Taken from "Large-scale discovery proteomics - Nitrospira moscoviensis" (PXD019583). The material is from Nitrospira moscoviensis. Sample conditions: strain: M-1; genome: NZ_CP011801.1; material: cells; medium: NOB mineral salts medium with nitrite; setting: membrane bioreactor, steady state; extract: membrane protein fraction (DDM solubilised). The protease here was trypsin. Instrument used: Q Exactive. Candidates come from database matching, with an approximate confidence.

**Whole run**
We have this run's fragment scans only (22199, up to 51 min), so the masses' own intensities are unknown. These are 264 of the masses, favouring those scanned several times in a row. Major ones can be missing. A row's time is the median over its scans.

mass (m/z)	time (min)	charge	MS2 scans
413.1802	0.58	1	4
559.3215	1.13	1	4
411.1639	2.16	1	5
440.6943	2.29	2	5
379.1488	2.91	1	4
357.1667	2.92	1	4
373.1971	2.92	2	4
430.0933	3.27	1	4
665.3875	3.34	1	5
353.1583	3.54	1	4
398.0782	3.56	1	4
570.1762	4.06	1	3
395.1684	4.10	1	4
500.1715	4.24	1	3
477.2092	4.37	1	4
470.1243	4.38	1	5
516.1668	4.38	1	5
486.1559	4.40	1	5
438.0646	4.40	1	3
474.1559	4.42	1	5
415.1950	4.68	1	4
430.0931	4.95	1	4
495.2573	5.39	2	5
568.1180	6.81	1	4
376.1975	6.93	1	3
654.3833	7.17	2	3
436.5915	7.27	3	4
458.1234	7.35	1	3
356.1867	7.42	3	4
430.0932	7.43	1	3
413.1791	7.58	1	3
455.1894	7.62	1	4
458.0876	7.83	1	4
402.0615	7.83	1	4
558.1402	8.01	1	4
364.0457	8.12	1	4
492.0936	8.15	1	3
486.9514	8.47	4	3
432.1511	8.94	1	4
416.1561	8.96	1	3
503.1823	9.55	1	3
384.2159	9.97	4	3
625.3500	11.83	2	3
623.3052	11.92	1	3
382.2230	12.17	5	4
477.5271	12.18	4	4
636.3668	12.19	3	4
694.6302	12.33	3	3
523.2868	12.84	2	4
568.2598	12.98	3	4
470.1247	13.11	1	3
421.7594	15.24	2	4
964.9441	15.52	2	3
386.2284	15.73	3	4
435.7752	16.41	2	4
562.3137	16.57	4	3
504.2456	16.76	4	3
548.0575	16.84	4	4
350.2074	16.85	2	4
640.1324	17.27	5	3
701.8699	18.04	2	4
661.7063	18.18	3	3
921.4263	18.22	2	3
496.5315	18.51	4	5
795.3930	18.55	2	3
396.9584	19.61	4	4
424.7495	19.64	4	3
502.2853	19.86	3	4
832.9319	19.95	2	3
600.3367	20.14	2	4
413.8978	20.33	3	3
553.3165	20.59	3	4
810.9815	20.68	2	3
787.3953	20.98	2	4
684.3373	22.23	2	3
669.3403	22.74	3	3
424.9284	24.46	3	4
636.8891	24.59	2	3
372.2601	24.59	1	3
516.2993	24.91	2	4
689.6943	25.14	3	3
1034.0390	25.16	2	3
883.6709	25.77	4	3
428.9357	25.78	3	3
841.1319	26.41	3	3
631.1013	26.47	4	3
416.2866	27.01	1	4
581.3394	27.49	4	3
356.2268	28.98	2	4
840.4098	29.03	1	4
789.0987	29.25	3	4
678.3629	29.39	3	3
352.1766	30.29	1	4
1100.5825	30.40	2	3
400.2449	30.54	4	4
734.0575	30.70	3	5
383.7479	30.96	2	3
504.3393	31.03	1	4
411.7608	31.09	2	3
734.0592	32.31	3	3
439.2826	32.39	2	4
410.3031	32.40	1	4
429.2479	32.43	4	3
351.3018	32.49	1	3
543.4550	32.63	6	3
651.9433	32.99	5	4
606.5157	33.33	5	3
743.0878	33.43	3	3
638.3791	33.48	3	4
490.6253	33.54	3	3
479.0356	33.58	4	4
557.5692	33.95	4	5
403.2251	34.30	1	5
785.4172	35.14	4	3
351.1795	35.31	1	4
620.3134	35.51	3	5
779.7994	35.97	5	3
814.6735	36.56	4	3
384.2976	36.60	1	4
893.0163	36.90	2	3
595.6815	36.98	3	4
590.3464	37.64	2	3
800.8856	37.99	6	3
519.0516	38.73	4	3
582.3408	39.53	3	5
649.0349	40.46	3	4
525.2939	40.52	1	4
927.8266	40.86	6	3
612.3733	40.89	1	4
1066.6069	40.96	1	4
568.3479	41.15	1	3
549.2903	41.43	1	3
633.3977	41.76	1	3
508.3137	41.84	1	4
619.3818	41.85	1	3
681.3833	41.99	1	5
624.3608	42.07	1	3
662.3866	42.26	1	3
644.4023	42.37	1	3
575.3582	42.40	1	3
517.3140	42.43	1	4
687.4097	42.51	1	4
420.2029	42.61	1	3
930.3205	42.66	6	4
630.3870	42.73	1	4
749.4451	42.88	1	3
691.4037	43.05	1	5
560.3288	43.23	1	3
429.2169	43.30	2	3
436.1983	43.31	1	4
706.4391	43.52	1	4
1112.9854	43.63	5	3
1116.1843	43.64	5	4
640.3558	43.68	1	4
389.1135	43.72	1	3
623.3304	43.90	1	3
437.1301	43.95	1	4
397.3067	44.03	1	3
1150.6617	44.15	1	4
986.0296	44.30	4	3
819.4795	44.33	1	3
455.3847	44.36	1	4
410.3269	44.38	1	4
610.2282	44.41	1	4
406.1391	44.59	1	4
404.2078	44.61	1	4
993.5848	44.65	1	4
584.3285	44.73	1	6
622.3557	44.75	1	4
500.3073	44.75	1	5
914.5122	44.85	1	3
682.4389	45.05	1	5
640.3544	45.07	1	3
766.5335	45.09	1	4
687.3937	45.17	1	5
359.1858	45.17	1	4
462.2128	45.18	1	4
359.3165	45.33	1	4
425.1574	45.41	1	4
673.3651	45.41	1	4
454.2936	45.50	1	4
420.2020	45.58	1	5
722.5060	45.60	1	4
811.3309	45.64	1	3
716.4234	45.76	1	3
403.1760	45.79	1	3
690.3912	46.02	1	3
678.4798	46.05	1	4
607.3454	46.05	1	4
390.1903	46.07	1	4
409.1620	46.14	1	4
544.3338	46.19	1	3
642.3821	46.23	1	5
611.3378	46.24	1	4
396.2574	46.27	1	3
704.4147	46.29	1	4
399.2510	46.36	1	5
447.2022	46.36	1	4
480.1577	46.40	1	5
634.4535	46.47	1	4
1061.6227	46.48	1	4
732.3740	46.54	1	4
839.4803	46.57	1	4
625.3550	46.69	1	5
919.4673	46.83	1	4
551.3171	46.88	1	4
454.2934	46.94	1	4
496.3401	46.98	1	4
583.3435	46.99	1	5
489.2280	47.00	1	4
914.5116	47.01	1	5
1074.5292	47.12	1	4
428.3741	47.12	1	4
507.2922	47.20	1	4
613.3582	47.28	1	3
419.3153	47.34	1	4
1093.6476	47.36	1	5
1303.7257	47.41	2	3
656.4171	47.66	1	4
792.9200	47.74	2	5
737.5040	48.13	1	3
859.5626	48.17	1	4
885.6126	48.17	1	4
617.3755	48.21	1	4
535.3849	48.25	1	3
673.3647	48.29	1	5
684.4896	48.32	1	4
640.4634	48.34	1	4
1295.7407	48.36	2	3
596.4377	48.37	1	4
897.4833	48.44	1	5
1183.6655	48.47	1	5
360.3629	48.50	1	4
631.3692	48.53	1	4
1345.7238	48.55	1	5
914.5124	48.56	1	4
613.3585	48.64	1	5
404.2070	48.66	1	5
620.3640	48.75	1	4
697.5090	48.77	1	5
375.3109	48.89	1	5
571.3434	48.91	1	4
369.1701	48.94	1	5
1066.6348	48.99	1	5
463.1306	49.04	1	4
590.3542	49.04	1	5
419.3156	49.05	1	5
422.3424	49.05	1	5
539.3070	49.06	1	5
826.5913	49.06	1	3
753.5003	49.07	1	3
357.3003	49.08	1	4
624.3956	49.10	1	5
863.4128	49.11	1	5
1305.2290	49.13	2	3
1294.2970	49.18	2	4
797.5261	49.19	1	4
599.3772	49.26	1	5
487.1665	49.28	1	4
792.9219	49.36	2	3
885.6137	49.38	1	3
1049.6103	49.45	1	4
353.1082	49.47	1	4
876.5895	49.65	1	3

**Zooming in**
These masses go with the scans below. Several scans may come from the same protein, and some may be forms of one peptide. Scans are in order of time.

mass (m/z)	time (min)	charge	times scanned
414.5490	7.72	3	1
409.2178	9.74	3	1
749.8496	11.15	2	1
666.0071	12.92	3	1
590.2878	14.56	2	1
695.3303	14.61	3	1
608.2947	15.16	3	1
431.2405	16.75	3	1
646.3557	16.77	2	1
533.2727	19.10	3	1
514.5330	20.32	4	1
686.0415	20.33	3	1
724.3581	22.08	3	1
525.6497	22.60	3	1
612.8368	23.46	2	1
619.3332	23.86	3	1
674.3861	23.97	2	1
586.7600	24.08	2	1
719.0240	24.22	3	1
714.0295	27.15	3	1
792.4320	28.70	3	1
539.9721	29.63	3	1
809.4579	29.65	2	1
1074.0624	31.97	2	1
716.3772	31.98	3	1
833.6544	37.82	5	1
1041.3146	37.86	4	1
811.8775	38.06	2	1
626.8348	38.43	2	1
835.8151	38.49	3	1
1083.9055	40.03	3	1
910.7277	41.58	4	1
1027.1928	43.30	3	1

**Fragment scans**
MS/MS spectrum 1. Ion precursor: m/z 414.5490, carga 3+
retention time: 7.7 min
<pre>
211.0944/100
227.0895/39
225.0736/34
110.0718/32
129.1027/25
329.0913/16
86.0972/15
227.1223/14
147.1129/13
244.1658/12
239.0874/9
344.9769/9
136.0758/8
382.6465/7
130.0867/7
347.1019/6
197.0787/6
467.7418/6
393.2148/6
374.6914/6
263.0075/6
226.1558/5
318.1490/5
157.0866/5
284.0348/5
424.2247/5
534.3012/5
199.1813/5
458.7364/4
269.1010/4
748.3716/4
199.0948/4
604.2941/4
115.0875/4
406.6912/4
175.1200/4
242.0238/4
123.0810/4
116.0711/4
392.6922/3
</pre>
Likeliest peptide: HM[+15.9949]REELVSPK
Match confidence: 90%
Protein: Multidrug efflux system protein (NITMOv2_0025, A0A0K2G6J6)
Interpreted peaks: immonium L/I = 86.10; immonium H = 110.07; y1-18 = 129.10; y1-17 = 130.09; y1 = 147.11; y2-18 = 226.16; y2 = 244.17; precursor-64^3+ = 393.21; b6^2+ = 406.69; b6-64 = 748.37

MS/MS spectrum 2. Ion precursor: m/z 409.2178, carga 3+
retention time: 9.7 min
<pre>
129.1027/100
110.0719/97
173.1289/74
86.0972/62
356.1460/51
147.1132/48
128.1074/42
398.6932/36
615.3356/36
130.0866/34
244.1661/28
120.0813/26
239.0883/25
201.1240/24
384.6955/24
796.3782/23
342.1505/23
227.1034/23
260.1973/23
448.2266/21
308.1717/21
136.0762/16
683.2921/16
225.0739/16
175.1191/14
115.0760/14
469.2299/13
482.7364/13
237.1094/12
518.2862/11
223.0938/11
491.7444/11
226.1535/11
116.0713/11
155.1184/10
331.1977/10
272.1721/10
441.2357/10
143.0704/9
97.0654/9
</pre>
Compared with scan 1, this peptide measures about 15.99 Da lighter. The peaks in common include that scan's y1 and y2. Shifted by that mass, divided by the ion's charge: that scan's b6^2+ to 398.69.
Likeliest peptide: HMREELVSPK
Match confidence: 99%
Protein: Multidrug efflux system protein (NITMOv2_0025, A0A0K2G6J6)
Interpreted peaks: immonium L/I = 86.10; immonium H = 110.07; y1-18 = 129.10; y1-17 = 130.09; y1 = 147.11; y2-18 = 226.15; y2 = 244.17; y3 = 331.20; b5^2+ = 342.15; b6^2+ = 398.69; b7^2+ = 448.23; b8-18^2+ = 482.74; b8^2+ = 491.74; b5 = 683.29; b6 = 796.38

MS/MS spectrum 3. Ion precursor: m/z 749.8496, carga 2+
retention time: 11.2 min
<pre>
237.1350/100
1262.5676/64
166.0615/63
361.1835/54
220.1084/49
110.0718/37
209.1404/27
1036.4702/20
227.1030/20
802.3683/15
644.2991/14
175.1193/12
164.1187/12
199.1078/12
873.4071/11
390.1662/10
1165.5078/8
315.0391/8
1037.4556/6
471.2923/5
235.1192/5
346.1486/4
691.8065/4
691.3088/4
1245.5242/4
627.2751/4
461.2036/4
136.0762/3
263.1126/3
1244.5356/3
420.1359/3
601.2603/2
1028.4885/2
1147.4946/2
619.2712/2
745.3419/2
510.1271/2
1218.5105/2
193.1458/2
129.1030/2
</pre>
Likeliest peptide: VHPEYAGTPADGER
Match confidence: 99%
Protein: Multidrug efflux system protein (NITMOv2_0025, A0A0K2G6J6)
Interpreted peaks: immonium H = 110.07; immonium Y = 136.08; y1 = 175.12; int(TP) = 199.11; a2 = 209.14; int(PE) = 227.10; int(HP) = 235.12; b2 = 237.14; y3 = 361.18; int(PEY) = 390.17; int(PEYA) = 461.20; int(PEYAGT) = 619.27; y6-17 = 627.28; y6 = 644.30; y13-18^2+ = 691.31; y13-17^2+ = 691.81; y7 = 745.34; y8 = 802.37; y9 = 873.41; y10 = 1036.47; y11-18 = 1147.49; y11 = 1165.51; y12 = 1262.57

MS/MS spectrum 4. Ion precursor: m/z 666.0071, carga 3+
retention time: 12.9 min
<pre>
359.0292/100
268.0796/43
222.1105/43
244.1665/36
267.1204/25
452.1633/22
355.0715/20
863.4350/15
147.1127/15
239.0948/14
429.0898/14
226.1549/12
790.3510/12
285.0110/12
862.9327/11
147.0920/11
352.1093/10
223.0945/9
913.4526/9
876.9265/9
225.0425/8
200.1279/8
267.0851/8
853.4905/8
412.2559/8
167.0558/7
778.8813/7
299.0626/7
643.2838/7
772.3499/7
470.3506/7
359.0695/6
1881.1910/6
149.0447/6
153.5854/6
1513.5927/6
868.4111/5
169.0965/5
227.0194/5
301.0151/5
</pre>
Likeliest peptide: EQNRDFPAGQVGREPAPK
Match confidence: 90%
Protein: Multidrug efflux system protein (NITMOv2_0025, A0A0K2G6J6)
Interpreted peaks: y1 = 147.11; y2-18 = 226.15; y2 = 244.17; y4 = 412.26; b5 = 643.28; b6 = 790.35; y8 = 853.49; b16-17^2+ = 868.41; b16^2+ = 876.93

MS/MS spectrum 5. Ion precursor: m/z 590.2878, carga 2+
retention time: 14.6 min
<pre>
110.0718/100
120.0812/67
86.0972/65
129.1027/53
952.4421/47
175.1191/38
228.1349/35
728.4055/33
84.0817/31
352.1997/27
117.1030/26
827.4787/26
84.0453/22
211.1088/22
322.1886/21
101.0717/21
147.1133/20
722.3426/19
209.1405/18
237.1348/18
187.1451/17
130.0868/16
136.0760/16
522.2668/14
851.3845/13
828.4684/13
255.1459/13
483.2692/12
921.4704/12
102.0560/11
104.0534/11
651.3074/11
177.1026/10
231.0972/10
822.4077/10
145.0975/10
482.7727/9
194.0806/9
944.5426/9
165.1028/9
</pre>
Likeliest peptide: VQTEAEAEFR
Match confidence: 99%
Protein: Multidrug efflux system protein (NITMOv2_0025, A0A0K2G6J6)
Interpreted peaks: immonium E-18 = 84.05; immonium Q = 101.07; immonium E = 102.06; immonium F = 120.08; y1 = 175.12; b2-17 = 211.11; b2 = 228.13; y2 = 322.19; y4 = 522.27; y5 = 651.31; y6 = 722.34; y7 = 851.38; y8 = 952.44

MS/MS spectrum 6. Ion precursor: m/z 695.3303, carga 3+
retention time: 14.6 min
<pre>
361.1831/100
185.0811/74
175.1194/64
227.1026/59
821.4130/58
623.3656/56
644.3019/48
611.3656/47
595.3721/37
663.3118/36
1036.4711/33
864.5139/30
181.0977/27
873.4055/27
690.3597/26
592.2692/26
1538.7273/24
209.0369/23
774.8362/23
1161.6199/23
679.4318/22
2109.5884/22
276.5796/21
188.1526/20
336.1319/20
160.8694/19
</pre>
Likeliest peptide: MPAERVHPEYAGTPADGER via the M+1 peak
Match confidence: 90%
Protein: Multidrug efflux system protein (NITMOv2_0025, A0A0K2G6J6)
Interpreted peaks: y1 = 175.12; y3^2+ = 181.10; y3 = 361.18; y6 = 644.30; b7 = 821.41; y9 = 873.41; y10 = 1036.47

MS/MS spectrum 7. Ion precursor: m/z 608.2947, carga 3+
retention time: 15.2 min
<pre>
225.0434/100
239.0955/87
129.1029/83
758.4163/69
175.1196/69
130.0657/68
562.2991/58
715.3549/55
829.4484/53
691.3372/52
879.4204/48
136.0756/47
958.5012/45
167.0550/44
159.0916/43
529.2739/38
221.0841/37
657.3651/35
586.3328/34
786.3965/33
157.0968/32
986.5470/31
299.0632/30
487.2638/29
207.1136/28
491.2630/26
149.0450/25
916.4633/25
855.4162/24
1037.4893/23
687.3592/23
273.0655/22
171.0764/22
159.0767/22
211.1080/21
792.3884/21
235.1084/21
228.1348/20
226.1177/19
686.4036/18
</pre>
Likeliest peptide: RVSEGWASASTEAQSTR
Match confidence: 99%
Protein: Multidrug efflux system protein (NITMOv2_0025, A0A0K2G6J6)
Interpreted peaks: immonium W = 159.09; y1 = 175.12; y4 = 491.26; b5 = 529.27; y5 = 562.30; a6 = 687.36; y6 = 691.34; b6 = 715.35; b7 = 786.40; y7 = 792.39; b8-18 = 855.42; y8 = 879.42; y10 = 1037.49
Likely also present: VGVEATAVASGPR, charge 2, m/z 607.33; its peaks: b2 = 157.10; y5 = 487.26; y6 = 586.33; y8 = 758.42; y10 = 958.50

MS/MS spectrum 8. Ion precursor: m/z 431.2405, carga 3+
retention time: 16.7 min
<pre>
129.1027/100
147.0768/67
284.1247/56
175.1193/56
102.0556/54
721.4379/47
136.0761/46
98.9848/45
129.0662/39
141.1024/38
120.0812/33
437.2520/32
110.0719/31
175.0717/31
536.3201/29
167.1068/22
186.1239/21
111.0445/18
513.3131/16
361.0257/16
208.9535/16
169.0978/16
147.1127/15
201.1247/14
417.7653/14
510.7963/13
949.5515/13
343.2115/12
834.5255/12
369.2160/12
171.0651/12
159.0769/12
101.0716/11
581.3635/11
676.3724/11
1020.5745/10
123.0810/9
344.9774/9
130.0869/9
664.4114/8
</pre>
Likeliest peptide: SSPADIGKVYVR
Match confidence: 99%
Protein: Multidrug efflux system protein (NITMOv2_0025, A0A0K2G6J6)
Interpreted peaks: immonium Y = 136.08; a2 = 147.08; b2 = 175.07; y1 = 175.12; int(PAD) = 284.12; y7^2+ = 417.77; y3 = 437.25; y9^2+ = 510.80; y4 = 536.32; y5 = 664.41; y6 = 721.44; y7 = 834.53; y8 = 949.55

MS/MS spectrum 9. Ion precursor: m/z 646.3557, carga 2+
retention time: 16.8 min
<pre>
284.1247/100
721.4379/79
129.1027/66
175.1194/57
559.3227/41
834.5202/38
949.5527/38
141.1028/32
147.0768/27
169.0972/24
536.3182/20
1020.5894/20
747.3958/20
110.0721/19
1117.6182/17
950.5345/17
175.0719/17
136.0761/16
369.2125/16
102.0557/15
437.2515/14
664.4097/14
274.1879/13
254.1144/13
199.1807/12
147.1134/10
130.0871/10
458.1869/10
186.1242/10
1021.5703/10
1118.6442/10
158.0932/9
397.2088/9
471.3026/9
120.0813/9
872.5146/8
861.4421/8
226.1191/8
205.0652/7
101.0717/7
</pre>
Same neutral mass as scan 8, in a different charge state and at about the same time. The peaks in common include scan 8's b2, y1, y3, y4, y5, y6, y7 and y8.
Likeliest peptide: SSPADIGKVYVR
Match confidence: 99%
Protein: Multidrug efflux system protein (NITMOv2_0025, A0A0K2G6J6)
Interpreted peaks: immonium Y = 136.08; int(PA-28) = 141.10; a2 = 147.08; y1-17 = 158.09; int(PA) = 169.10; b2 = 175.07; y1 = 175.12; int(GK) = 186.12; b3-18 = 254.11; y2 = 274.19; int(PAD) = 284.12; int(PADI) = 397.21; y3 = 437.25; b5 = 458.19; y4 = 536.32; y10^2+ = 559.32; y5 = 664.41; y6 = 721.44; y7 = 834.52; y8 = 949.55; y9 = 1020.59

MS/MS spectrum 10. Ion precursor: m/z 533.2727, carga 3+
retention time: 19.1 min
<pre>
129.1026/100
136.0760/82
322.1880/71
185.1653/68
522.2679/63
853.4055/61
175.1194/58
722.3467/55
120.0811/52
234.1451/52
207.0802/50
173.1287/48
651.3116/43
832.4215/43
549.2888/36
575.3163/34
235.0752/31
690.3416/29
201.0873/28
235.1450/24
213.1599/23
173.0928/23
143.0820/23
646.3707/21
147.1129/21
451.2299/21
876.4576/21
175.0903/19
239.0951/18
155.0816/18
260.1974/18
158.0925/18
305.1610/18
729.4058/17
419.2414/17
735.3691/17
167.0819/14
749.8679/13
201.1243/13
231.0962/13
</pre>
Relative to scan 5, the neutral mass is about 418.24 Da heavier. Shared peaks include scan 5's y1, y2, y4, y5 and y6. Moved by the same mass: scan 5's b2 to 646.37 (b5 here).
Likeliest peptide: VYRVQTEAEAEFR
Match confidence: 99%
Protein: Multidrug efflux system protein (NITMOv2_0025, A0A0K2G6J6)
Interpreted peaks: immonium F = 120.08; immonium Y = 136.08; y1-17 = 158.09; int(EA-28) = 173.09; y1 = 175.12; int(EA) = 201.09; int(TE) = 231.10; a2 = 235.15; y2-17 = 305.16; y2 = 322.19; b3 = 419.24; y3 = 451.23; y4 = 522.27; b5 = 646.37; y5 = 651.31; y6 = 722.35; b6-18 = 729.41; y12^2+ = 749.87; b7 = 876.46

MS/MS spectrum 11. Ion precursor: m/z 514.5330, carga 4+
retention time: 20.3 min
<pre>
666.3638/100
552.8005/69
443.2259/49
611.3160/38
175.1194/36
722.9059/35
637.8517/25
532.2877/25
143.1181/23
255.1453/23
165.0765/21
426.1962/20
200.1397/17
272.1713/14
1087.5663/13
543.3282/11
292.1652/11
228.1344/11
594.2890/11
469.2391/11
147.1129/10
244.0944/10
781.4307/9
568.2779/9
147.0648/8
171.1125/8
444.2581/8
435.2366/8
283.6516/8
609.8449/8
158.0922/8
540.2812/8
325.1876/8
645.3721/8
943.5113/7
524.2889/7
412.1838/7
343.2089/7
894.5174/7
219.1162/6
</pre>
Likeliest peptide: AKENPAIGGIGSNFRVTAPR
Match confidence: 99%
Protein: Multidrug efflux system protein (NITMOv2_0025, A0A0K2G6J6)
Interpreted peaks: int(IG-28) = 143.12; y1-17 = 158.09; int(IG) = 171.11; y1 = 175.12; b2 = 200.14; int(IGG) = 228.13; int(EN) = 244.09; y2-17 = 255.15; y2 = 272.17; y3 = 343.21; int(ENPA) = 412.18; b4-17 = 426.20; b4 = 443.23; y4 = 444.26; int(KENP) = 469.24; y9^2+ = 524.29; b5 = 540.28; y5 = 543.33; y10^2+ = 552.80; b6-17 = 594.29; b6 = 611.32; y12^2+ = 637.85; y13^2+ = 666.36; y14^2+ = 722.91; y8-17 = 943.51; y10-17 = 1087.57

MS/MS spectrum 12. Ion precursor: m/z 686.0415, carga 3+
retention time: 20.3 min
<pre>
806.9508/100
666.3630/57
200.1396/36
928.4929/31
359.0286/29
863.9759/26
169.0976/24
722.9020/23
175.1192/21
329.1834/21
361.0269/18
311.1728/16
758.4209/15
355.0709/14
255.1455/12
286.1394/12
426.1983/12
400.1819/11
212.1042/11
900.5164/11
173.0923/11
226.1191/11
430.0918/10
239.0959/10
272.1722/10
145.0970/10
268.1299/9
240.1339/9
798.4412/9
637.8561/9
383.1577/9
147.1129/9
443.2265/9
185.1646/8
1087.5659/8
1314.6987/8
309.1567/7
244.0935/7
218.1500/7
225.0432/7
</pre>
Likeliest peptide: AKENPAIGGIGSNFRVTAPR via the M+1 peak
Match confidence: 90%
Protein: Multidrug efflux system protein (NITMOv2_0025, A0A0K2G6J6)
Interpreted peaks: int(TA-28) = 145.10; int(PA) = 169.10; int(TA) = 173.09; y1 = 175.12; b2 = 200.14; int(NP) = 212.10; int(EN) = 244.09; y2-17 = 255.15; y2 = 272.17; b3-18 = 311.17; b3 = 329.18; b4-17 = 426.20; b4 = 443.23; y12^2+ = 637.86; y13^2+ = 666.36; y14^2+ = 722.90; y15^2+ = 758.42; y16-17^2+ = 798.44; y16^2+ = 806.95; y17^2+ = 863.98; y18^2+ = 928.49; y10-17 = 1087.57; y13-17 = 1314.70

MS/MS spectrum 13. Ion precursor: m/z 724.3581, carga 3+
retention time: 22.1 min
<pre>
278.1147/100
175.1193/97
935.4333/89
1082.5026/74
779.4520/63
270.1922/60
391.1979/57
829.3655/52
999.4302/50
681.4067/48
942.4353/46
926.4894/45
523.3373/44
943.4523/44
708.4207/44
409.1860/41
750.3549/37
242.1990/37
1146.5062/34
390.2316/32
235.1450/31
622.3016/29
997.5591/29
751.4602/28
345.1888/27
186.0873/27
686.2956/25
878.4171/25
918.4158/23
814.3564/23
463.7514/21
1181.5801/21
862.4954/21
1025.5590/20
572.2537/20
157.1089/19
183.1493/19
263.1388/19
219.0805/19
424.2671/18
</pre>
Likeliest peptide: RIPGVGQAM[+15.9949]VFGQQNYSM[+15.9949]R
Match confidence: 99%
Protein: Multidrug efflux system protein (NITMOv2_0025, A0A0K2G6J6)
Interpreted peaks: y1-18 = 157.11; y1 = 175.12; int(GQ) = 186.09; int(AM[+15.9949]) = 219.08; a2 = 242.20; b2 = 270.19; y4-17^2+ = 278.11; y3-64 = 345.19; b8^2+ = 390.23; y3 = 409.19; b4 = 424.27; b9^2+ = 463.75; b5 = 523.34; y4 = 572.25; y5 = 686.30; b7 = 708.42; y6-64 = 750.35; a8 = 751.46; b8 = 779.45; y6 = 814.36; b9-64 = 862.50; y7-64 = 878.42; b9 = 926.49; y8-64 = 935.43; y17-18^2+ = 942.44; a10 = 997.56; y8 = 999.43; b10 = 1025.56; y9-64 = 1082.50; y9 = 1146.51; y10-64 = 1181.58

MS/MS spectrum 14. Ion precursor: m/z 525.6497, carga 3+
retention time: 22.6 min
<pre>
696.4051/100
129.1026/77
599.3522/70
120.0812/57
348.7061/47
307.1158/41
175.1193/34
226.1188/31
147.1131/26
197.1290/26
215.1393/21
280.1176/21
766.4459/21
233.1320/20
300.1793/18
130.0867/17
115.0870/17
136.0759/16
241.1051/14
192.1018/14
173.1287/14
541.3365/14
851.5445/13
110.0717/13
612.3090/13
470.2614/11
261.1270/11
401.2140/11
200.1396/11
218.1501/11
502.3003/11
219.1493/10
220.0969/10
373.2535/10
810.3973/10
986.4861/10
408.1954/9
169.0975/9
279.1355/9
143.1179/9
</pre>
Likeliest peptide: VKLAEPQLPPEVVR
Match confidence: 99%
Protein: Multidrug efflux system protein (NITMOv2_0025, A0A0K2G6J6)
Interpreted peaks: y1 = 175.12; y5^2+ = 300.18; y6^2+ = 348.71; y3 = 373.25; y4 = 502.30; b5 = 541.34; y5 = 599.35; y6 = 696.41; b7 = 766.45

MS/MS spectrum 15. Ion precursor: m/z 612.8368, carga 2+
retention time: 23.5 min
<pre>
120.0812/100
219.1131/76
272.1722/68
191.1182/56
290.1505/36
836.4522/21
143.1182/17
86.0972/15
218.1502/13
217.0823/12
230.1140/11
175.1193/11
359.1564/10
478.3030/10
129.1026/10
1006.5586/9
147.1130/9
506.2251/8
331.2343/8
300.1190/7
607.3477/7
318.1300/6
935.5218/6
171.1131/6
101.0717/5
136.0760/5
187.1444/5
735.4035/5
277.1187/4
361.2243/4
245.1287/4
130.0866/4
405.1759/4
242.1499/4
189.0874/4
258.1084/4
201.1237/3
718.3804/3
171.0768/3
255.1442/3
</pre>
Likeliest peptide: FAAVTQEFIAK
Match confidence: 99%
Protein: Multidrug efflux system protein (NITMOv2_0025, A0A0K2G6J6)
Interpreted peaks: immonium L/I = 86.10; immonium Q = 101.07; immonium F = 120.08; y1-18 = 129.10; y1-17 = 130.09; int(AV-28) = 143.12; y1 = 147.11; int(AV) = 171.11; a2 = 191.12; y2-17 = 201.12; y2 = 218.15; b2 = 219.11; int(TQ) = 230.11; int(AAV) = 242.15; int(QE) = 258.11; int(EF) = 277.12; b3 = 290.15; y3 = 331.23; int(TQE) = 359.16; int(QEF) = 405.18; y4 = 478.30; int(TQEF) = 506.23; y5 = 607.35; y6-17 = 718.38; y6 = 735.40; y7 = 836.45; y8 = 935.52; y9 = 1006.56

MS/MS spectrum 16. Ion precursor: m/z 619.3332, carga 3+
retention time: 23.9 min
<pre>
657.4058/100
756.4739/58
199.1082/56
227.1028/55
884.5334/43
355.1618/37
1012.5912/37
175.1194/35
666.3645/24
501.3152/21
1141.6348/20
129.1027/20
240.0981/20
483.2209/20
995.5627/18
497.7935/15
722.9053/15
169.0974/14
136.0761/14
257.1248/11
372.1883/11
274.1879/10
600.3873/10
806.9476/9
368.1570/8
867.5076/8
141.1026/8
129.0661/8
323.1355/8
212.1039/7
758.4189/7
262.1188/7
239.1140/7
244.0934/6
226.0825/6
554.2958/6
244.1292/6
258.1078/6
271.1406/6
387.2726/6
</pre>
Relative to scan 11, this peptide measures about 199.13 Da lighter. The peaks in common include that scan's y1, y13^2+ and y14^2+. Moved by the same mass: that scan's b4 to 244.09 (b2 here).
Likeliest peptide: ENPAIGGIGSNFRVTAPR
Match confidence: 90%
Protein: Multidrug efflux system protein (NITMOv2_0025, A0A0K2G6J6)
Interpreted peaks: y1 = 175.12; b2-18 = 226.08; b2 = 244.09; b3-18 = 323.14; y13^2+ = 666.36; y14^2+ = 722.91; y15^2+ = 758.42; y16^2+ = 806.95

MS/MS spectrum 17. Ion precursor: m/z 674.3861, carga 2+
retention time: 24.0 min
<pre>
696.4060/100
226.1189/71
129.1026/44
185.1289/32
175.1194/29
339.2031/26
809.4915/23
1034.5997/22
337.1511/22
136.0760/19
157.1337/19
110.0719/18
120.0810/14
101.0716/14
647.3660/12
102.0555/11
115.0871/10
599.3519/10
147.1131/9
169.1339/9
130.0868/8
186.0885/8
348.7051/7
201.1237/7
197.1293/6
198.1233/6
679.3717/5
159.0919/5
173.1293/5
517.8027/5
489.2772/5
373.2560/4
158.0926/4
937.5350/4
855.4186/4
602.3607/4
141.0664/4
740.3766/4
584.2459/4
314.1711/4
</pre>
Against scan 14, the neutral mass is about 227.17 Da lighter. Recurring here: that scan's y1, y3, y5, y6 and y6^2+. Shifted by that mass: that scan's b5 to 314.17 (b3 here).
Likeliest peptide: LAEPQLPPEVVR
Match confidence: 99%
Protein: Multidrug efflux system protein (NITMOv2_0025, A0A0K2G6J6)
Interpreted peaks: immonium Q = 101.07; immonium E = 102.06; a2 = 157.13; y1-17 = 158.09; y1 = 175.12; b2 = 185.13; int(PQ-28) = 198.12; int(PQ) = 226.12; b3 = 314.17; int(PQL) = 339.20; y6^2+ = 348.71; y3 = 373.26; y9^2+ = 517.80; y5 = 599.35; y6-17 = 679.37; y6 = 696.41; y7 = 809.49; y9 = 1034.60

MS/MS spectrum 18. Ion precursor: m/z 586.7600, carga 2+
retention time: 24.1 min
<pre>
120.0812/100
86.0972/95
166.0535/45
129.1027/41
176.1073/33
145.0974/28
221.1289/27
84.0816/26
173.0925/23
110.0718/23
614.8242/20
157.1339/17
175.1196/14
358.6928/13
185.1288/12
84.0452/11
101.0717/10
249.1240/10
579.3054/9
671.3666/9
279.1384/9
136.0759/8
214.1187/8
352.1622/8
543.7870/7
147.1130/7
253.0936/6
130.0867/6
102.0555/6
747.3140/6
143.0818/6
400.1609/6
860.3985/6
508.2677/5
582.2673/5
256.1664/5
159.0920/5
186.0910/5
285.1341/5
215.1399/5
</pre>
Likeliest peptide: unidentified

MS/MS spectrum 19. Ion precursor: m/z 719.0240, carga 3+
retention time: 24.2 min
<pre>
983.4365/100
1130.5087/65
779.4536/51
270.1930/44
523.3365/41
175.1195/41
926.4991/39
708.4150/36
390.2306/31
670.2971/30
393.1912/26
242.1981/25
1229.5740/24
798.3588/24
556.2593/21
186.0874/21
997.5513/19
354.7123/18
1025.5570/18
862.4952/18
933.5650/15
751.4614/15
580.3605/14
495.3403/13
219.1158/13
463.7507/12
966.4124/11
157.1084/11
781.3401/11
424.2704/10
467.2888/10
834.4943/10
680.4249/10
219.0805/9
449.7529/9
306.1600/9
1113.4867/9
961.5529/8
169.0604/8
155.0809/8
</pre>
Against scan 13, this peptide measures about 16.00 Da lighter. Recurring here: scan 13's b5, b7, b8, b8^2+, b9, b9^2+, b10 and y1. Shifted by that mass: scan 13's y3 to 393.19, y4 to 556.26, y5 to 670.30, y6 to 798.36, y8 to 983.44.
Likeliest peptide: RIPGVGQAM[+15.9949]VFGQQNYSMR
Match confidence: 99%
Protein: Multidrug efflux system protein (NITMOv2_0025, A0A0K2G6J6)
Interpreted peaks: int(PG) = 155.08; y1-18 = 157.11; y1 = 175.12; int(GQ) = 186.09; int(AM[+15.9949]) = 219.08; a2 = 242.20; b2 = 270.19; y2 = 306.16; b7^2+ = 354.71; b8^2+ = 390.23; y3 = 393.19; b4 = 424.27; b9^2+ = 463.75; a5 = 495.34; b5 = 523.34; y4 = 556.26; b6 = 580.36; y5 = 670.30; a7 = 680.42; b7 = 708.42; a8 = 751.46; b8 = 779.45; y6-17 = 781.34; y6 = 798.36; b9-64 = 862.50; b9 = 926.50; y8-17 = 966.41; y8 = 983.44; b10 = 1025.56; y9-17 = 1113.49; y9 = 1130.51; y10 = 1229.57

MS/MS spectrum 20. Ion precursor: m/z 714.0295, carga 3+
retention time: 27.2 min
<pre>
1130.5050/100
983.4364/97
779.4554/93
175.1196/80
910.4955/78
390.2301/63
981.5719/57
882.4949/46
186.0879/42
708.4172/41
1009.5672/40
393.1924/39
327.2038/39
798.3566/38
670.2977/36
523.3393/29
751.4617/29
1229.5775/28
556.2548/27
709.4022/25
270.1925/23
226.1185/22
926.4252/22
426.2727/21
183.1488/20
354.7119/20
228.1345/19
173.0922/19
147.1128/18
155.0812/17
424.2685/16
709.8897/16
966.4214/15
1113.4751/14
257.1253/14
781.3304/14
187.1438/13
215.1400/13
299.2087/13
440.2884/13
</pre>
Likeliest peptide: RIPGVGQAMVFGQQNYSMR via the M+1 peak
Match confidence: 99%
Protein: Multidrug efflux system protein (NITMOv2_0025, A0A0K2G6J6)
Interpreted peaks: int(PG) = 155.08; y1 = 175.12; int(GQ) = 186.09; int(QQ) = 257.13; b2 = 270.19; b7^2+ = 354.71; b8^2+ = 390.23; y3 = 393.19; b4 = 424.27; b5 = 523.34; y4 = 556.25; y5 = 670.30; b7 = 708.42; a8 = 751.46; b8 = 779.46; y6-17 = 781.33; y6 = 798.36; a9 = 882.49; b9 = 910.50; y7 = 926.43; y8-17 = 966.42; a10 = 981.57; y8 = 983.44; b10 = 1009.57; y9-17 = 1113.48; y9 = 1130.51; y10 = 1229.58

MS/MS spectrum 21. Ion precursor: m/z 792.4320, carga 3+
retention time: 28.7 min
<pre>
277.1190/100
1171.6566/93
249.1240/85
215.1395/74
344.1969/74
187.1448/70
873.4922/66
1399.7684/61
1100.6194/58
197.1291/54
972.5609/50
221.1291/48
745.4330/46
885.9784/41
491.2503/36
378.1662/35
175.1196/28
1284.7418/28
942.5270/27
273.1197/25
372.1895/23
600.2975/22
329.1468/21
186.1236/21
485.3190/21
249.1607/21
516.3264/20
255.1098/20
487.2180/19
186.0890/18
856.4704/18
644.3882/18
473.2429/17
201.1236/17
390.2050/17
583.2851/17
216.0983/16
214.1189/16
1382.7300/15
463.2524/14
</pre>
Likeliest peptide: LTFEIGTNVDIAQVQTQNRVK via the M+1 peak
Match confidence: 99%
Protein: Multidrug efflux system protein (NITMOv2_0025, A0A0K2G6J6)
Interpreted peaks: int(NV-28) = 186.12; a2 = 187.14; b2-18 = 197.13; int(NV) = 214.12; b2 = 215.14; int(TN) = 216.10; int(TF-28) = 221.13; int(TF) = 249.12; int(GTN-18) = 255.11; int(GTN) = 273.12; int(FE) = 277.12; int(NVD) = 329.15; b3-18 = 344.20; int(GTNV) = 372.19; int(TFE) = 378.17; int(FEI) = 390.21; a4 = 463.25; b4-18 = 473.24; b4 = 491.25; y4 = 516.33; y5 = 644.39; y6 = 745.43; y7-17 = 856.47; y7 = 873.49; y16^2+ = 885.98; y17^2+ = 942.53; y8 = 972.56; y9 = 1100.62; y10 = 1171.66; y11 = 1284.74; y12-17 = 1382.73; y12 = 1399.77

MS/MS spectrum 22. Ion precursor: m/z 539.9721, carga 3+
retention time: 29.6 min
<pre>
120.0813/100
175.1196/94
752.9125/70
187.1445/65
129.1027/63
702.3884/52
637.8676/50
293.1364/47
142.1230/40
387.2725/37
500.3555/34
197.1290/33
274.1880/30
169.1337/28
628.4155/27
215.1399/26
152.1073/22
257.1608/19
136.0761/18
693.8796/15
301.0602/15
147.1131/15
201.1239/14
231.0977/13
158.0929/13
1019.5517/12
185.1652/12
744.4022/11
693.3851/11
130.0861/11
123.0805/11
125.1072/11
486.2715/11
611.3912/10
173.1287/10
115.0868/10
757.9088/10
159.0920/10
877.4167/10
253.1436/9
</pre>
Likeliest peptide: LTEVRDFEQLIVR
Match confidence: 99%
Protein: Multidrug efflux system protein (NITMOv2_0025, A0A0K2G6J6)
Interpreted peaks: immonium F = 120.08; y1-17 = 158.09; y1 = 175.12; a2 = 187.14; b2-18 = 197.13; b2 = 215.14; int(TE) = 231.10; y2-17 = 257.16; y2 = 274.19; y3 = 387.27; int(TEVR) = 486.27; y4 = 500.36; y5-17 = 611.39; y5 = 628.42; y10^2+ = 637.87; y11-18^2+ = 693.39; y11-17^2+ = 693.88; y11^2+ = 702.39; y12-17^2+ = 744.40; y12^2+ = 752.91; y8 = 1019.55

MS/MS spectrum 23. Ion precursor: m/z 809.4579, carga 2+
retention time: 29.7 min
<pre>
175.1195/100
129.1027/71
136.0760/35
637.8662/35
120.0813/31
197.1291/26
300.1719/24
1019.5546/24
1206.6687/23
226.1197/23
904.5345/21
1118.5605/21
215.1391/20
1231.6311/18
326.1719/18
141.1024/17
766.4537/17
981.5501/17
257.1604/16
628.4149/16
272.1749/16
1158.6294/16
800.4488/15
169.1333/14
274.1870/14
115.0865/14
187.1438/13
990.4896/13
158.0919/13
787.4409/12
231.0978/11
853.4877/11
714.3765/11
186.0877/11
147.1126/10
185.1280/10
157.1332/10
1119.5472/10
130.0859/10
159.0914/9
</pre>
The same neutral mass as scan 22, at another charge and at about the same time. Shared peaks include scan 22's b2, y1, y2, y5, y8 and y10^2+.
Likeliest peptide: LTEVRDFEQLIVR
Match confidence: 99%
Protein: Multidrug efflux system protein (NITMOv2_0025, A0A0K2G6J6)
Interpreted peaks: immonium F = 120.08; y1-17 = 158.09; y1 = 175.12; a2 = 187.14; b2-18 = 197.13; b2 = 215.14; int(TE) = 231.10; y2-17 = 257.16; y2 = 274.19; b3-18 = 326.17; y5 = 628.41; y10^2+ = 637.87; b6 = 714.38; precursor-18^2+ = 800.45; y7 = 904.53; b8 = 990.49; y8 = 1019.55; b9 = 1118.56; y9-17 = 1158.63; b10 = 1231.63

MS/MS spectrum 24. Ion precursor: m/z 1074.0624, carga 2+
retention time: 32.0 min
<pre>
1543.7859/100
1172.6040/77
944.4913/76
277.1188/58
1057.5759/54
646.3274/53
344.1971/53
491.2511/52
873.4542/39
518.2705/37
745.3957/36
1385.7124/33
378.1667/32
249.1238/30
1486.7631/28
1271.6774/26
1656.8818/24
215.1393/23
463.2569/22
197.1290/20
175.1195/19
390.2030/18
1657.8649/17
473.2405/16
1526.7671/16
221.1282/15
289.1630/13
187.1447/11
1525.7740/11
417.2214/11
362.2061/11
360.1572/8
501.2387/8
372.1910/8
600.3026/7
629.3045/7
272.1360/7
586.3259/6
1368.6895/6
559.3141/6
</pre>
Likeliest peptide: LTFEIGTNVDIAQVQTQNR
Match confidence: 99%
Protein: Multidrug efflux system protein (NITMOv2_0025, A0A0K2G6J6)
Interpreted peaks: y1 = 175.12; a2 = 187.14; b2-18 = 197.13; b2 = 215.14; int(TF-28) = 221.13; int(TF) = 249.12; y2-17 = 272.14; int(FE) = 277.12; y2 = 289.16; b3-18 = 344.20; int(TFE-18) = 360.16; b3 = 362.21; int(GTNV) = 372.19; int(TFE) = 378.17; int(FEI) = 390.20; y3 = 417.22; a4 = 463.26; b4-18 = 473.24; b4 = 491.25; y4-17 = 501.24; y4 = 518.27; b5-18 = 586.33; y5-17 = 629.30; y5 = 646.33; y6 = 745.40; y7 = 873.45; y8 = 944.49; y9 = 1057.58; y10 = 1172.60; y11 = 1271.68; y12-17 = 1368.69; y12 = 1385.71; y13 = 1486.76; y14-18 = 1525.77; y14-17 = 1526.77; y14 = 1543.79; y15 = 1656.88

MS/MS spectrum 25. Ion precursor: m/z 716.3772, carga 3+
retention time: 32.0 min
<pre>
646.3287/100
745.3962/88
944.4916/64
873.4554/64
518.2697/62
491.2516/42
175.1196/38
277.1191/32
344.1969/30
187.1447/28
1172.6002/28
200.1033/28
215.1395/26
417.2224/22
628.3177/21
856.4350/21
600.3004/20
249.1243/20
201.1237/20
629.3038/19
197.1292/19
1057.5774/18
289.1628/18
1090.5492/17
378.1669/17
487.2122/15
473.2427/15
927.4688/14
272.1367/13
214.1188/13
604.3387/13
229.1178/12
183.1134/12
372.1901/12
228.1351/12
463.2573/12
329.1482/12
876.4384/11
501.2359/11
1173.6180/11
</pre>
The same neutral mass as scan 24, in a different charge state and at about the same time. The peaks in common include that scan's y3, y4, y5, y6, y7, y8, y9 and y10.
Likeliest peptide: LTFEIGTNVDIAQVQTQNR
Match confidence: 99%
Protein: Multidrug efflux system protein (NITMOv2_0025, A0A0K2G6J6)
Interpreted peaks: y1 = 175.12; a2 = 187.14; b2-18 = 197.13; int(AQ) = 200.10; int(DI-28) = 201.12; int(NV) = 214.12; b2 = 215.14; int(QV) = 228.14; int(DI) = 229.12; int(TF) = 249.12; y2-17 = 272.14; int(FE) = 277.12; y2 = 289.16; int(NVD) = 329.15; b3-18 = 344.20; int(GTNV) = 372.19; int(TFE) = 378.17; y3 = 417.22; a4 = 463.26; b4-18 = 473.24; b4 = 491.25; y4 = 518.27; b5 = 604.34; y5-18 = 628.32; y5-17 = 629.30; y5 = 646.33; y6 = 745.40; y7-17 = 856.44; y7 = 873.46; y8-17 = 927.47; y8 = 944.49; y9 = 1057.58; b10 = 1090.55; y10 = 1172.60

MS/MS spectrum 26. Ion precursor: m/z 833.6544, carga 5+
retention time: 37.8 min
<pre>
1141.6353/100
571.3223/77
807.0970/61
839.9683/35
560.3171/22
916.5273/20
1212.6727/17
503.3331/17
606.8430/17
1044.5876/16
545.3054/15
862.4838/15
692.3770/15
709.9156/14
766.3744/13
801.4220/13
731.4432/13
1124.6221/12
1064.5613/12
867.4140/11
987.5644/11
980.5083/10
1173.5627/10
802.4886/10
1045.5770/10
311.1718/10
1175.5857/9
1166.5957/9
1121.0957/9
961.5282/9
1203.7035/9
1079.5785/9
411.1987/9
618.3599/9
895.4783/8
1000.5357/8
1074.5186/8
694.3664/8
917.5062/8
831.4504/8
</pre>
Likeliest peptide: VELGAQSYVMEGRWNGKPNVFLITFLAPGANALDTVKR via the M+2 peak
Match confidence: 40%
Close rivals: VELGAQSYVMEGRWN[+0.9840]GKPNVFLITFLAPGANALDTVKR via the M+1 peak - 15%; none of these - 45%
Protein: Multidrug efflux system protein (NITMOv2_0025, A0A0K2G6J6), if the peptide is right
Interpreted peaks under the best match: int(PNV) = 311.17; int(PGANA) = 411.20; y4 = 503.33; y11^2+ = 571.32; y12^2+ = 606.84; y5 = 618.36; y6 = 731.44; y7 = 802.49; y8 = 916.53; y9 = 987.56; y10 = 1044.59; y11-17 = 1124.62; y11 = 1141.64; y12 = 1212.67

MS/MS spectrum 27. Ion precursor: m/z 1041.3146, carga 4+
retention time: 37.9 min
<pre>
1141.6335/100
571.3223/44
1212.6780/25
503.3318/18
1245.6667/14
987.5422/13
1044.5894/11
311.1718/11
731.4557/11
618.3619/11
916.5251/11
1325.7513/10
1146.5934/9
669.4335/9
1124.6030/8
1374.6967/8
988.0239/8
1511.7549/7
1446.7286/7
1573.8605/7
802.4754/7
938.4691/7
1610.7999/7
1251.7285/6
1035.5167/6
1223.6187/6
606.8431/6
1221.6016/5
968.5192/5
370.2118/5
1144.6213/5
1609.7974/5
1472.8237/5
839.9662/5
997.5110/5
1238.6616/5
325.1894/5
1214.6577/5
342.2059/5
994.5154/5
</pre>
Likeliest peptide: VELGAQSYVMEGRWNGKPNVFLITFLAPGANALDTVKR
Match confidence: 90%
Protein: Multidrug efflux system protein (NITMOv2_0025, A0A0K2G6J6)
Interpreted peaks: int(PNV) = 311.17; b3 = 342.21; int(LGAQ) = 370.21; y4 = 503.33; y11^2+ = 571.32; y12^2+ = 606.84; y5 = 618.36; y7 = 802.48; y8 = 916.53; y9 = 987.54; y10 = 1044.59; y11-17 = 1124.60; y11 = 1141.63; y12 = 1212.68; y13 = 1325.75; y14 = 1472.82; y15 = 1573.86

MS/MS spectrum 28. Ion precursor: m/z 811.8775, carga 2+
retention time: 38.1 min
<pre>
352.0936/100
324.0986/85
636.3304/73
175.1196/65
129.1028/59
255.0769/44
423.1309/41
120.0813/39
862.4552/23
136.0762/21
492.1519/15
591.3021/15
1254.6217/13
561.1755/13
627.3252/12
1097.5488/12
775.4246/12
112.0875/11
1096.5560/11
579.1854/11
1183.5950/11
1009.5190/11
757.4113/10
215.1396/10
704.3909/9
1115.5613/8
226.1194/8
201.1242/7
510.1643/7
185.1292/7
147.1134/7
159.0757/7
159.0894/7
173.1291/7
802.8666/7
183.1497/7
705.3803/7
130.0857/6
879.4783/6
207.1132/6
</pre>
Likeliest peptide: not identified

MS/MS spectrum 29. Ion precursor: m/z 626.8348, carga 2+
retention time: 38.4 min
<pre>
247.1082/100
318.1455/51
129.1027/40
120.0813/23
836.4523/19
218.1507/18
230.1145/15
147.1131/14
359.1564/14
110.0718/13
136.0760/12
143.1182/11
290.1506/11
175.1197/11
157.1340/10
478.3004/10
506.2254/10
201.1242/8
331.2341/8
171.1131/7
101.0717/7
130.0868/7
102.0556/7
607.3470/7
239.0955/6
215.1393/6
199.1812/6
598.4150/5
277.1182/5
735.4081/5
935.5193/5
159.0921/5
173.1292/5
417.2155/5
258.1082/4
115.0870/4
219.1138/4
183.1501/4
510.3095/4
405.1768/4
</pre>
Compared with scan 15, this peptide measures about 28.00 Da heavier. Shared peaks include scan 15's y1, y2, y3, y4, y5, y6, y7 and y8. Shifted by that mass: that scan's b2 to 247.11, b3 to 318.15.
Likeliest peptide: [+27.9949]-FAAVTQEFIAK
Match confidence: 85%
Close rivals: none of these - 15%
Protein: Multidrug efflux system protein (NITMOv2_0025, A0A0K2G6J6)
Interpreted peaks: immonium Q = 101.07; immonium E = 102.06; immonium F = 120.08; y1-18 = 129.10; y1-17 = 130.09; int(AV-28) = 143.12; y1 = 147.11; int(AV) = 171.11; y2-17 = 201.12; y2 = 218.15; a2 = 219.11; int(TQ) = 230.11; b2 = 247.11; int(QE) = 258.11; int(EF) = 277.12; a3 = 290.15; b3 = 318.15; y3 = 331.23; int(TQE) = 359.16; int(QEF) = 405.18; b4 = 417.22; y4 = 478.30; int(TQEF) = 506.23; y5 = 607.35; y6 = 735.41; y7 = 836.45; y8 = 935.52

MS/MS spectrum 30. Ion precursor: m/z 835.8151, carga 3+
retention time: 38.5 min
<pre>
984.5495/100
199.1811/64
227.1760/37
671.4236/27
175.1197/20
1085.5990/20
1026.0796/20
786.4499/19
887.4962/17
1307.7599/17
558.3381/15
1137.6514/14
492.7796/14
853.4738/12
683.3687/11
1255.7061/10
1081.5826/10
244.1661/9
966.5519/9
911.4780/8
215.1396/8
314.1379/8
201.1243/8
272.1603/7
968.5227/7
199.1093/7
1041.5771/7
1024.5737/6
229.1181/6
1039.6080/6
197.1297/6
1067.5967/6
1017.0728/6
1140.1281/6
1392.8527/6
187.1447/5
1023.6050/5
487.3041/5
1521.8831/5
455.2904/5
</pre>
Likeliest peptide: LILDPVRMAQLGLTPTDIANVVR
Match confidence: 99%
Protein: Multidrug efflux system protein (NITMOv2_0025, A0A0K2G6J6)
Interpreted peaks: y1 = 175.12; int(LT-28) = 187.14; int(PV) = 197.13; int(TP) = 199.11; a2 = 199.18; int(LD-28) = 201.12; int(LT) = 215.14; b2 = 227.18; int(LD) = 229.12; int(GLT) = 272.16; int(PTD) = 314.14; b4 = 455.29; y4 = 487.30; y9^2+ = 492.78; y5 = 558.34; y6 = 671.42; int(PVRMAQ) = 683.37; y7 = 786.45; y8 = 887.50; y9 = 984.55; y19-18^2+ = 1017.07; y19^2+ = 1026.08; y10-18 = 1067.60; y10 = 1085.60; b10 = 1137.65; y21^2+ = 1140.13; y12 = 1255.71; b12 = 1307.76; b14 = 1521.88

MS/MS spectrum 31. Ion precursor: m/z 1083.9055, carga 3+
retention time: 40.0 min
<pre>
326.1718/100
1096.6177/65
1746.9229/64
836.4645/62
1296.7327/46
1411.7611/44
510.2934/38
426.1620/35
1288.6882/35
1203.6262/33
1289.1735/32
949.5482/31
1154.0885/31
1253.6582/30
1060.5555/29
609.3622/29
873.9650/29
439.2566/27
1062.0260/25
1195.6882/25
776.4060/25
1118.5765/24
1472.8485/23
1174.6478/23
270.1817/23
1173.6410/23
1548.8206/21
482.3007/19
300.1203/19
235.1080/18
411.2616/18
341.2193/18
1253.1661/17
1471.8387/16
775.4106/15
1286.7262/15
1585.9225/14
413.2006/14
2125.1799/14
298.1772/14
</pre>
Likeliest peptide: FSPDLLAVVALSSSDPTHDTVFISNYALLR via the M+1 peak
Match confidence: 99%
Protein: Multidrug efflux system protein (NITMOv2_0025, A0A0K2G6J6)
Interpreted peaks: b2 = 235.11; int(AVV) = 270.18; int(SPD) = 300.12; int(PDL) = 326.17; int(AVVA) = 341.22; int(PDLL) = 439.26; int(PDLLA) = 510.29; int(PDLLAV) = 609.36; y7 = 836.46; y15^2+ = 873.97; y8 = 949.55; y19^2+ = 1062.03; y9 = 1096.62; y20^2+ = 1118.58; y21^2+ = 1154.09; y10 = 1195.69; y22^2+ = 1203.63; y23^2+ = 1253.17; y23^2+ isotope = 1253.66; y11 = 1296.73; y12 = 1411.76; y13 = 1548.82; y15 = 1746.92

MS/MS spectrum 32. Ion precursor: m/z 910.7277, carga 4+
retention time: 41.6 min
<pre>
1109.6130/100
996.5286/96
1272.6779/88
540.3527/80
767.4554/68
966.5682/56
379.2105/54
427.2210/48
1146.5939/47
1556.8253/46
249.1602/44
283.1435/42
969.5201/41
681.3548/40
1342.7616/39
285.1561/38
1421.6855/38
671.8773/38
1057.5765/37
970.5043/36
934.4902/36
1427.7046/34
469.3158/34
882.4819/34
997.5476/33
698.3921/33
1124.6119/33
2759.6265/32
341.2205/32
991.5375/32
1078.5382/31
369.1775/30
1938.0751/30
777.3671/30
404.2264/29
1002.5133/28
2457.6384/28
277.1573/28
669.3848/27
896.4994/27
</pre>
Likeliest peptide: AKALGVPISEIFDTMQAYFGNLYINDFLKFGR via the M+1 peak
Match confidence: 85%
Close rivals: none of these - 15%
Protein: Multidrug efflux system protein (NITMOv2_0025, A0A0K2G6J6)
Interpreted peaks: int(GNL) = 285.16; int(ALGV) = 341.22; y3 = 379.21; int(PISE) = 427.22; b6 = 540.35; y6 = 767.46; y7 = 882.48; b10 = 966.57; y8 = 996.53; y9 = 1109.61; y10 = 1272.68; b26-18^2+ = 1427.70; y13 = 1556.83

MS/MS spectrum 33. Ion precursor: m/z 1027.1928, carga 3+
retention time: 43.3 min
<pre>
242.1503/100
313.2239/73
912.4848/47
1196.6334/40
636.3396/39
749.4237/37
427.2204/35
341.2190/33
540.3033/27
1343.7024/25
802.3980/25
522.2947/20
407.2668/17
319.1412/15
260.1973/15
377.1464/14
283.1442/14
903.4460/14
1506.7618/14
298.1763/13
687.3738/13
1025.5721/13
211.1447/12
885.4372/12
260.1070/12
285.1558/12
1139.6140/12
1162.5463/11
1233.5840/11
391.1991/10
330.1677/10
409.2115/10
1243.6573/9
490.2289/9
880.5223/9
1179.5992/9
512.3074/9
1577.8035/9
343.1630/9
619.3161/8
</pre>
Likeliest peptide: ALGVPISEIFDTMQAYFGNLYINDFLK
Match confidence: 99%
Protein: Multidrug efflux system protein (NITMOv2_0025, A0A0K2G6J6)
Interpreted peaks: int(PI) = 211.14; b3 = 242.15; int(MQ) = 260.11; y2 = 260.20; int(GNL) = 285.16; int(PIS) = 298.18; a4 = 313.22; int(FGN) = 319.14; int(ISE) = 330.17; b4 = 341.22; int(IND) = 343.16; int(NDF) = 377.15; int(NLY) = 391.20; y3 = 407.27; int(PISE) = 427.22; int(INDF) = 490.23; y4 = 522.29; int(PISEI) = 540.30; y5-17 = 619.32; y5 = 636.34; int(PISEIF) = 687.37; y6 = 749.42; b9 = 880.52; y7 = 912.48; y8 = 1025.57; y9 = 1139.61; y10-17 = 1179.60; y10 = 1196.63; b12 = 1243.66; y11 = 1343.70; y12 = 1506.76; y13 = 1577.80

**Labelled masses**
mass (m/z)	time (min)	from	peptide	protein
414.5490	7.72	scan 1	HM[+15.9949]REELVSPK	Multidrug efflux system protein (A0A0K2G6J6)
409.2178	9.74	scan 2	HMREELVSPK	Multidrug efflux system protein (A0A0K2G6J6)
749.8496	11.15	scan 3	VHPEYAGTPADGER	Multidrug efflux system protein (A0A0K2G6J6)
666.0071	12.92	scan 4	EQNRDFPAGQVGREPAPK	Multidrug efflux system protein (A0A0K2G6J6)
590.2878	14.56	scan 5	VQTEAEAEFR	Multidrug efflux system protein (A0A0K2G6J6)
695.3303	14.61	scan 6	MPAERVHPEYAGTPADGER via the M+1 peak	Multidrug efflux system protein (A0A0K2G6J6)
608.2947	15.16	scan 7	RVSEGWASASTEAQSTR	Multidrug efflux system protein (A0A0K2G6J6)
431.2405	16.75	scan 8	SSPADIGKVYVR	Multidrug efflux system protein (A0A0K2G6J6)
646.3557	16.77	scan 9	SSPADIGKVYVR	Multidrug efflux system protein (A0A0K2G6J6)
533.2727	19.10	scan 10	VYRVQTEAEAEFR	Multidrug efflux system protein (A0A0K2G6J6)
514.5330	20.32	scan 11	AKENPAIGGIGSNFRVTAPR	Multidrug efflux system protein (A0A0K2G6J6)
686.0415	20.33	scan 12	AKENPAIGGIGSNFRVTAPR via the M+1 peak	Multidrug efflux system protein (A0A0K2G6J6)
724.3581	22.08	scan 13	RIPGVGQAM[+15.9949]VFGQQNYSM[+15.9949]R	Multidrug efflux system protein (A0A0K2G6J6)
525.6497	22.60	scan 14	VKLAEPQLPPEVVR	Multidrug efflux system protein (A0A0K2G6J6)
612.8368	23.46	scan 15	FAAVTQEFIAK	Multidrug efflux system protein (A0A0K2G6J6)
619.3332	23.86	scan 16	ENPAIGGIGSNFRVTAPR	Multidrug efflux system protein (A0A0K2G6J6)
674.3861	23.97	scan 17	LAEPQLPPEVVR	Multidrug efflux system protein (A0A0K2G6J6)
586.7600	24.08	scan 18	unknown	-
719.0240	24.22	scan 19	RIPGVGQAM[+15.9949]VFGQQNYSMR	Multidrug efflux system protein (A0A0K2G6J6)
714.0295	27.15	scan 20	RIPGVGQAMVFGQQNYSMR via the M+1 peak	Multidrug efflux system protein (A0A0K2G6J6)
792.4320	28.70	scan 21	LTFEIGTNVDIAQVQTQNRVK via the M+1 peak	Multidrug efflux system protein (A0A0K2G6J6)
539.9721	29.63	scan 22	LTEVRDFEQLIVR	Multidrug efflux system protein (A0A0K2G6J6)
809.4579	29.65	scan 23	LTEVRDFEQLIVR	Multidrug efflux system protein (A0A0K2G6J6)
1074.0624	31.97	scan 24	LTFEIGTNVDIAQVQTQNR	Multidrug efflux system protein (A0A0K2G6J6)
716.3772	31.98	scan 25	LTFEIGTNVDIAQVQTQNR	Multidrug efflux system protein (A0A0K2G6J6)
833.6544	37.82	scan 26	VELGAQSYVMEGRWNGKPNVFLITFLAPGANALDTVKR via the M+2 peak (only a guess)	Multidrug efflux system protein (A0A0K2G6J6), if the peptide is right
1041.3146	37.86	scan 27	VELGAQSYVMEGRWNGKPNVFLITFLAPGANALDTVKR	Multidrug efflux system protein (A0A0K2G6J6)
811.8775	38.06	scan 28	unknown	-
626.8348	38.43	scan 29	[+27.9949]-FAAVTQEFIAK	Multidrug efflux system protein (A0A0K2G6J6)
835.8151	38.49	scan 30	LILDPVRMAQLGLTPTDIANVVR	Multidrug efflux system protein (A0A0K2G6J6)
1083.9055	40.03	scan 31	FSPDLLAVVALSSSDPTHDTVFISNYALLR via the M+1 peak	Multidrug efflux system protein (A0A0K2G6J6)
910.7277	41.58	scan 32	AKALGVPISEIFDTMQAYFGNLYINDFLKFGR via the M+1 peak	Multidrug efflux system protein (A0A0K2G6J6)
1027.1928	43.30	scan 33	ALGVPISEIFDTMQAYFGNLYINDFLK	Multidrug efflux system protein (A0A0K2G6J6)

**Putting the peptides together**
- Scans 1, 2, 3, 4, 5, 6, 7, 8, 9, 10, 11, 12, 13, 14, 15, 16, 17, 19, 20, 21, 22, 23, 24, 25, 27, 29, 30, 31, 32 and 33: 22 peptides of Multidrug efflux system protein (NITMOv2_0025, A0A0K2G6J6). These scans cover residues 93-125, 133-162, 169-228, 242-254, 270-307, 421-430, 692-722, 732-788 and 1049-1084 of its 1084 residues. Scan 26 may belong here too.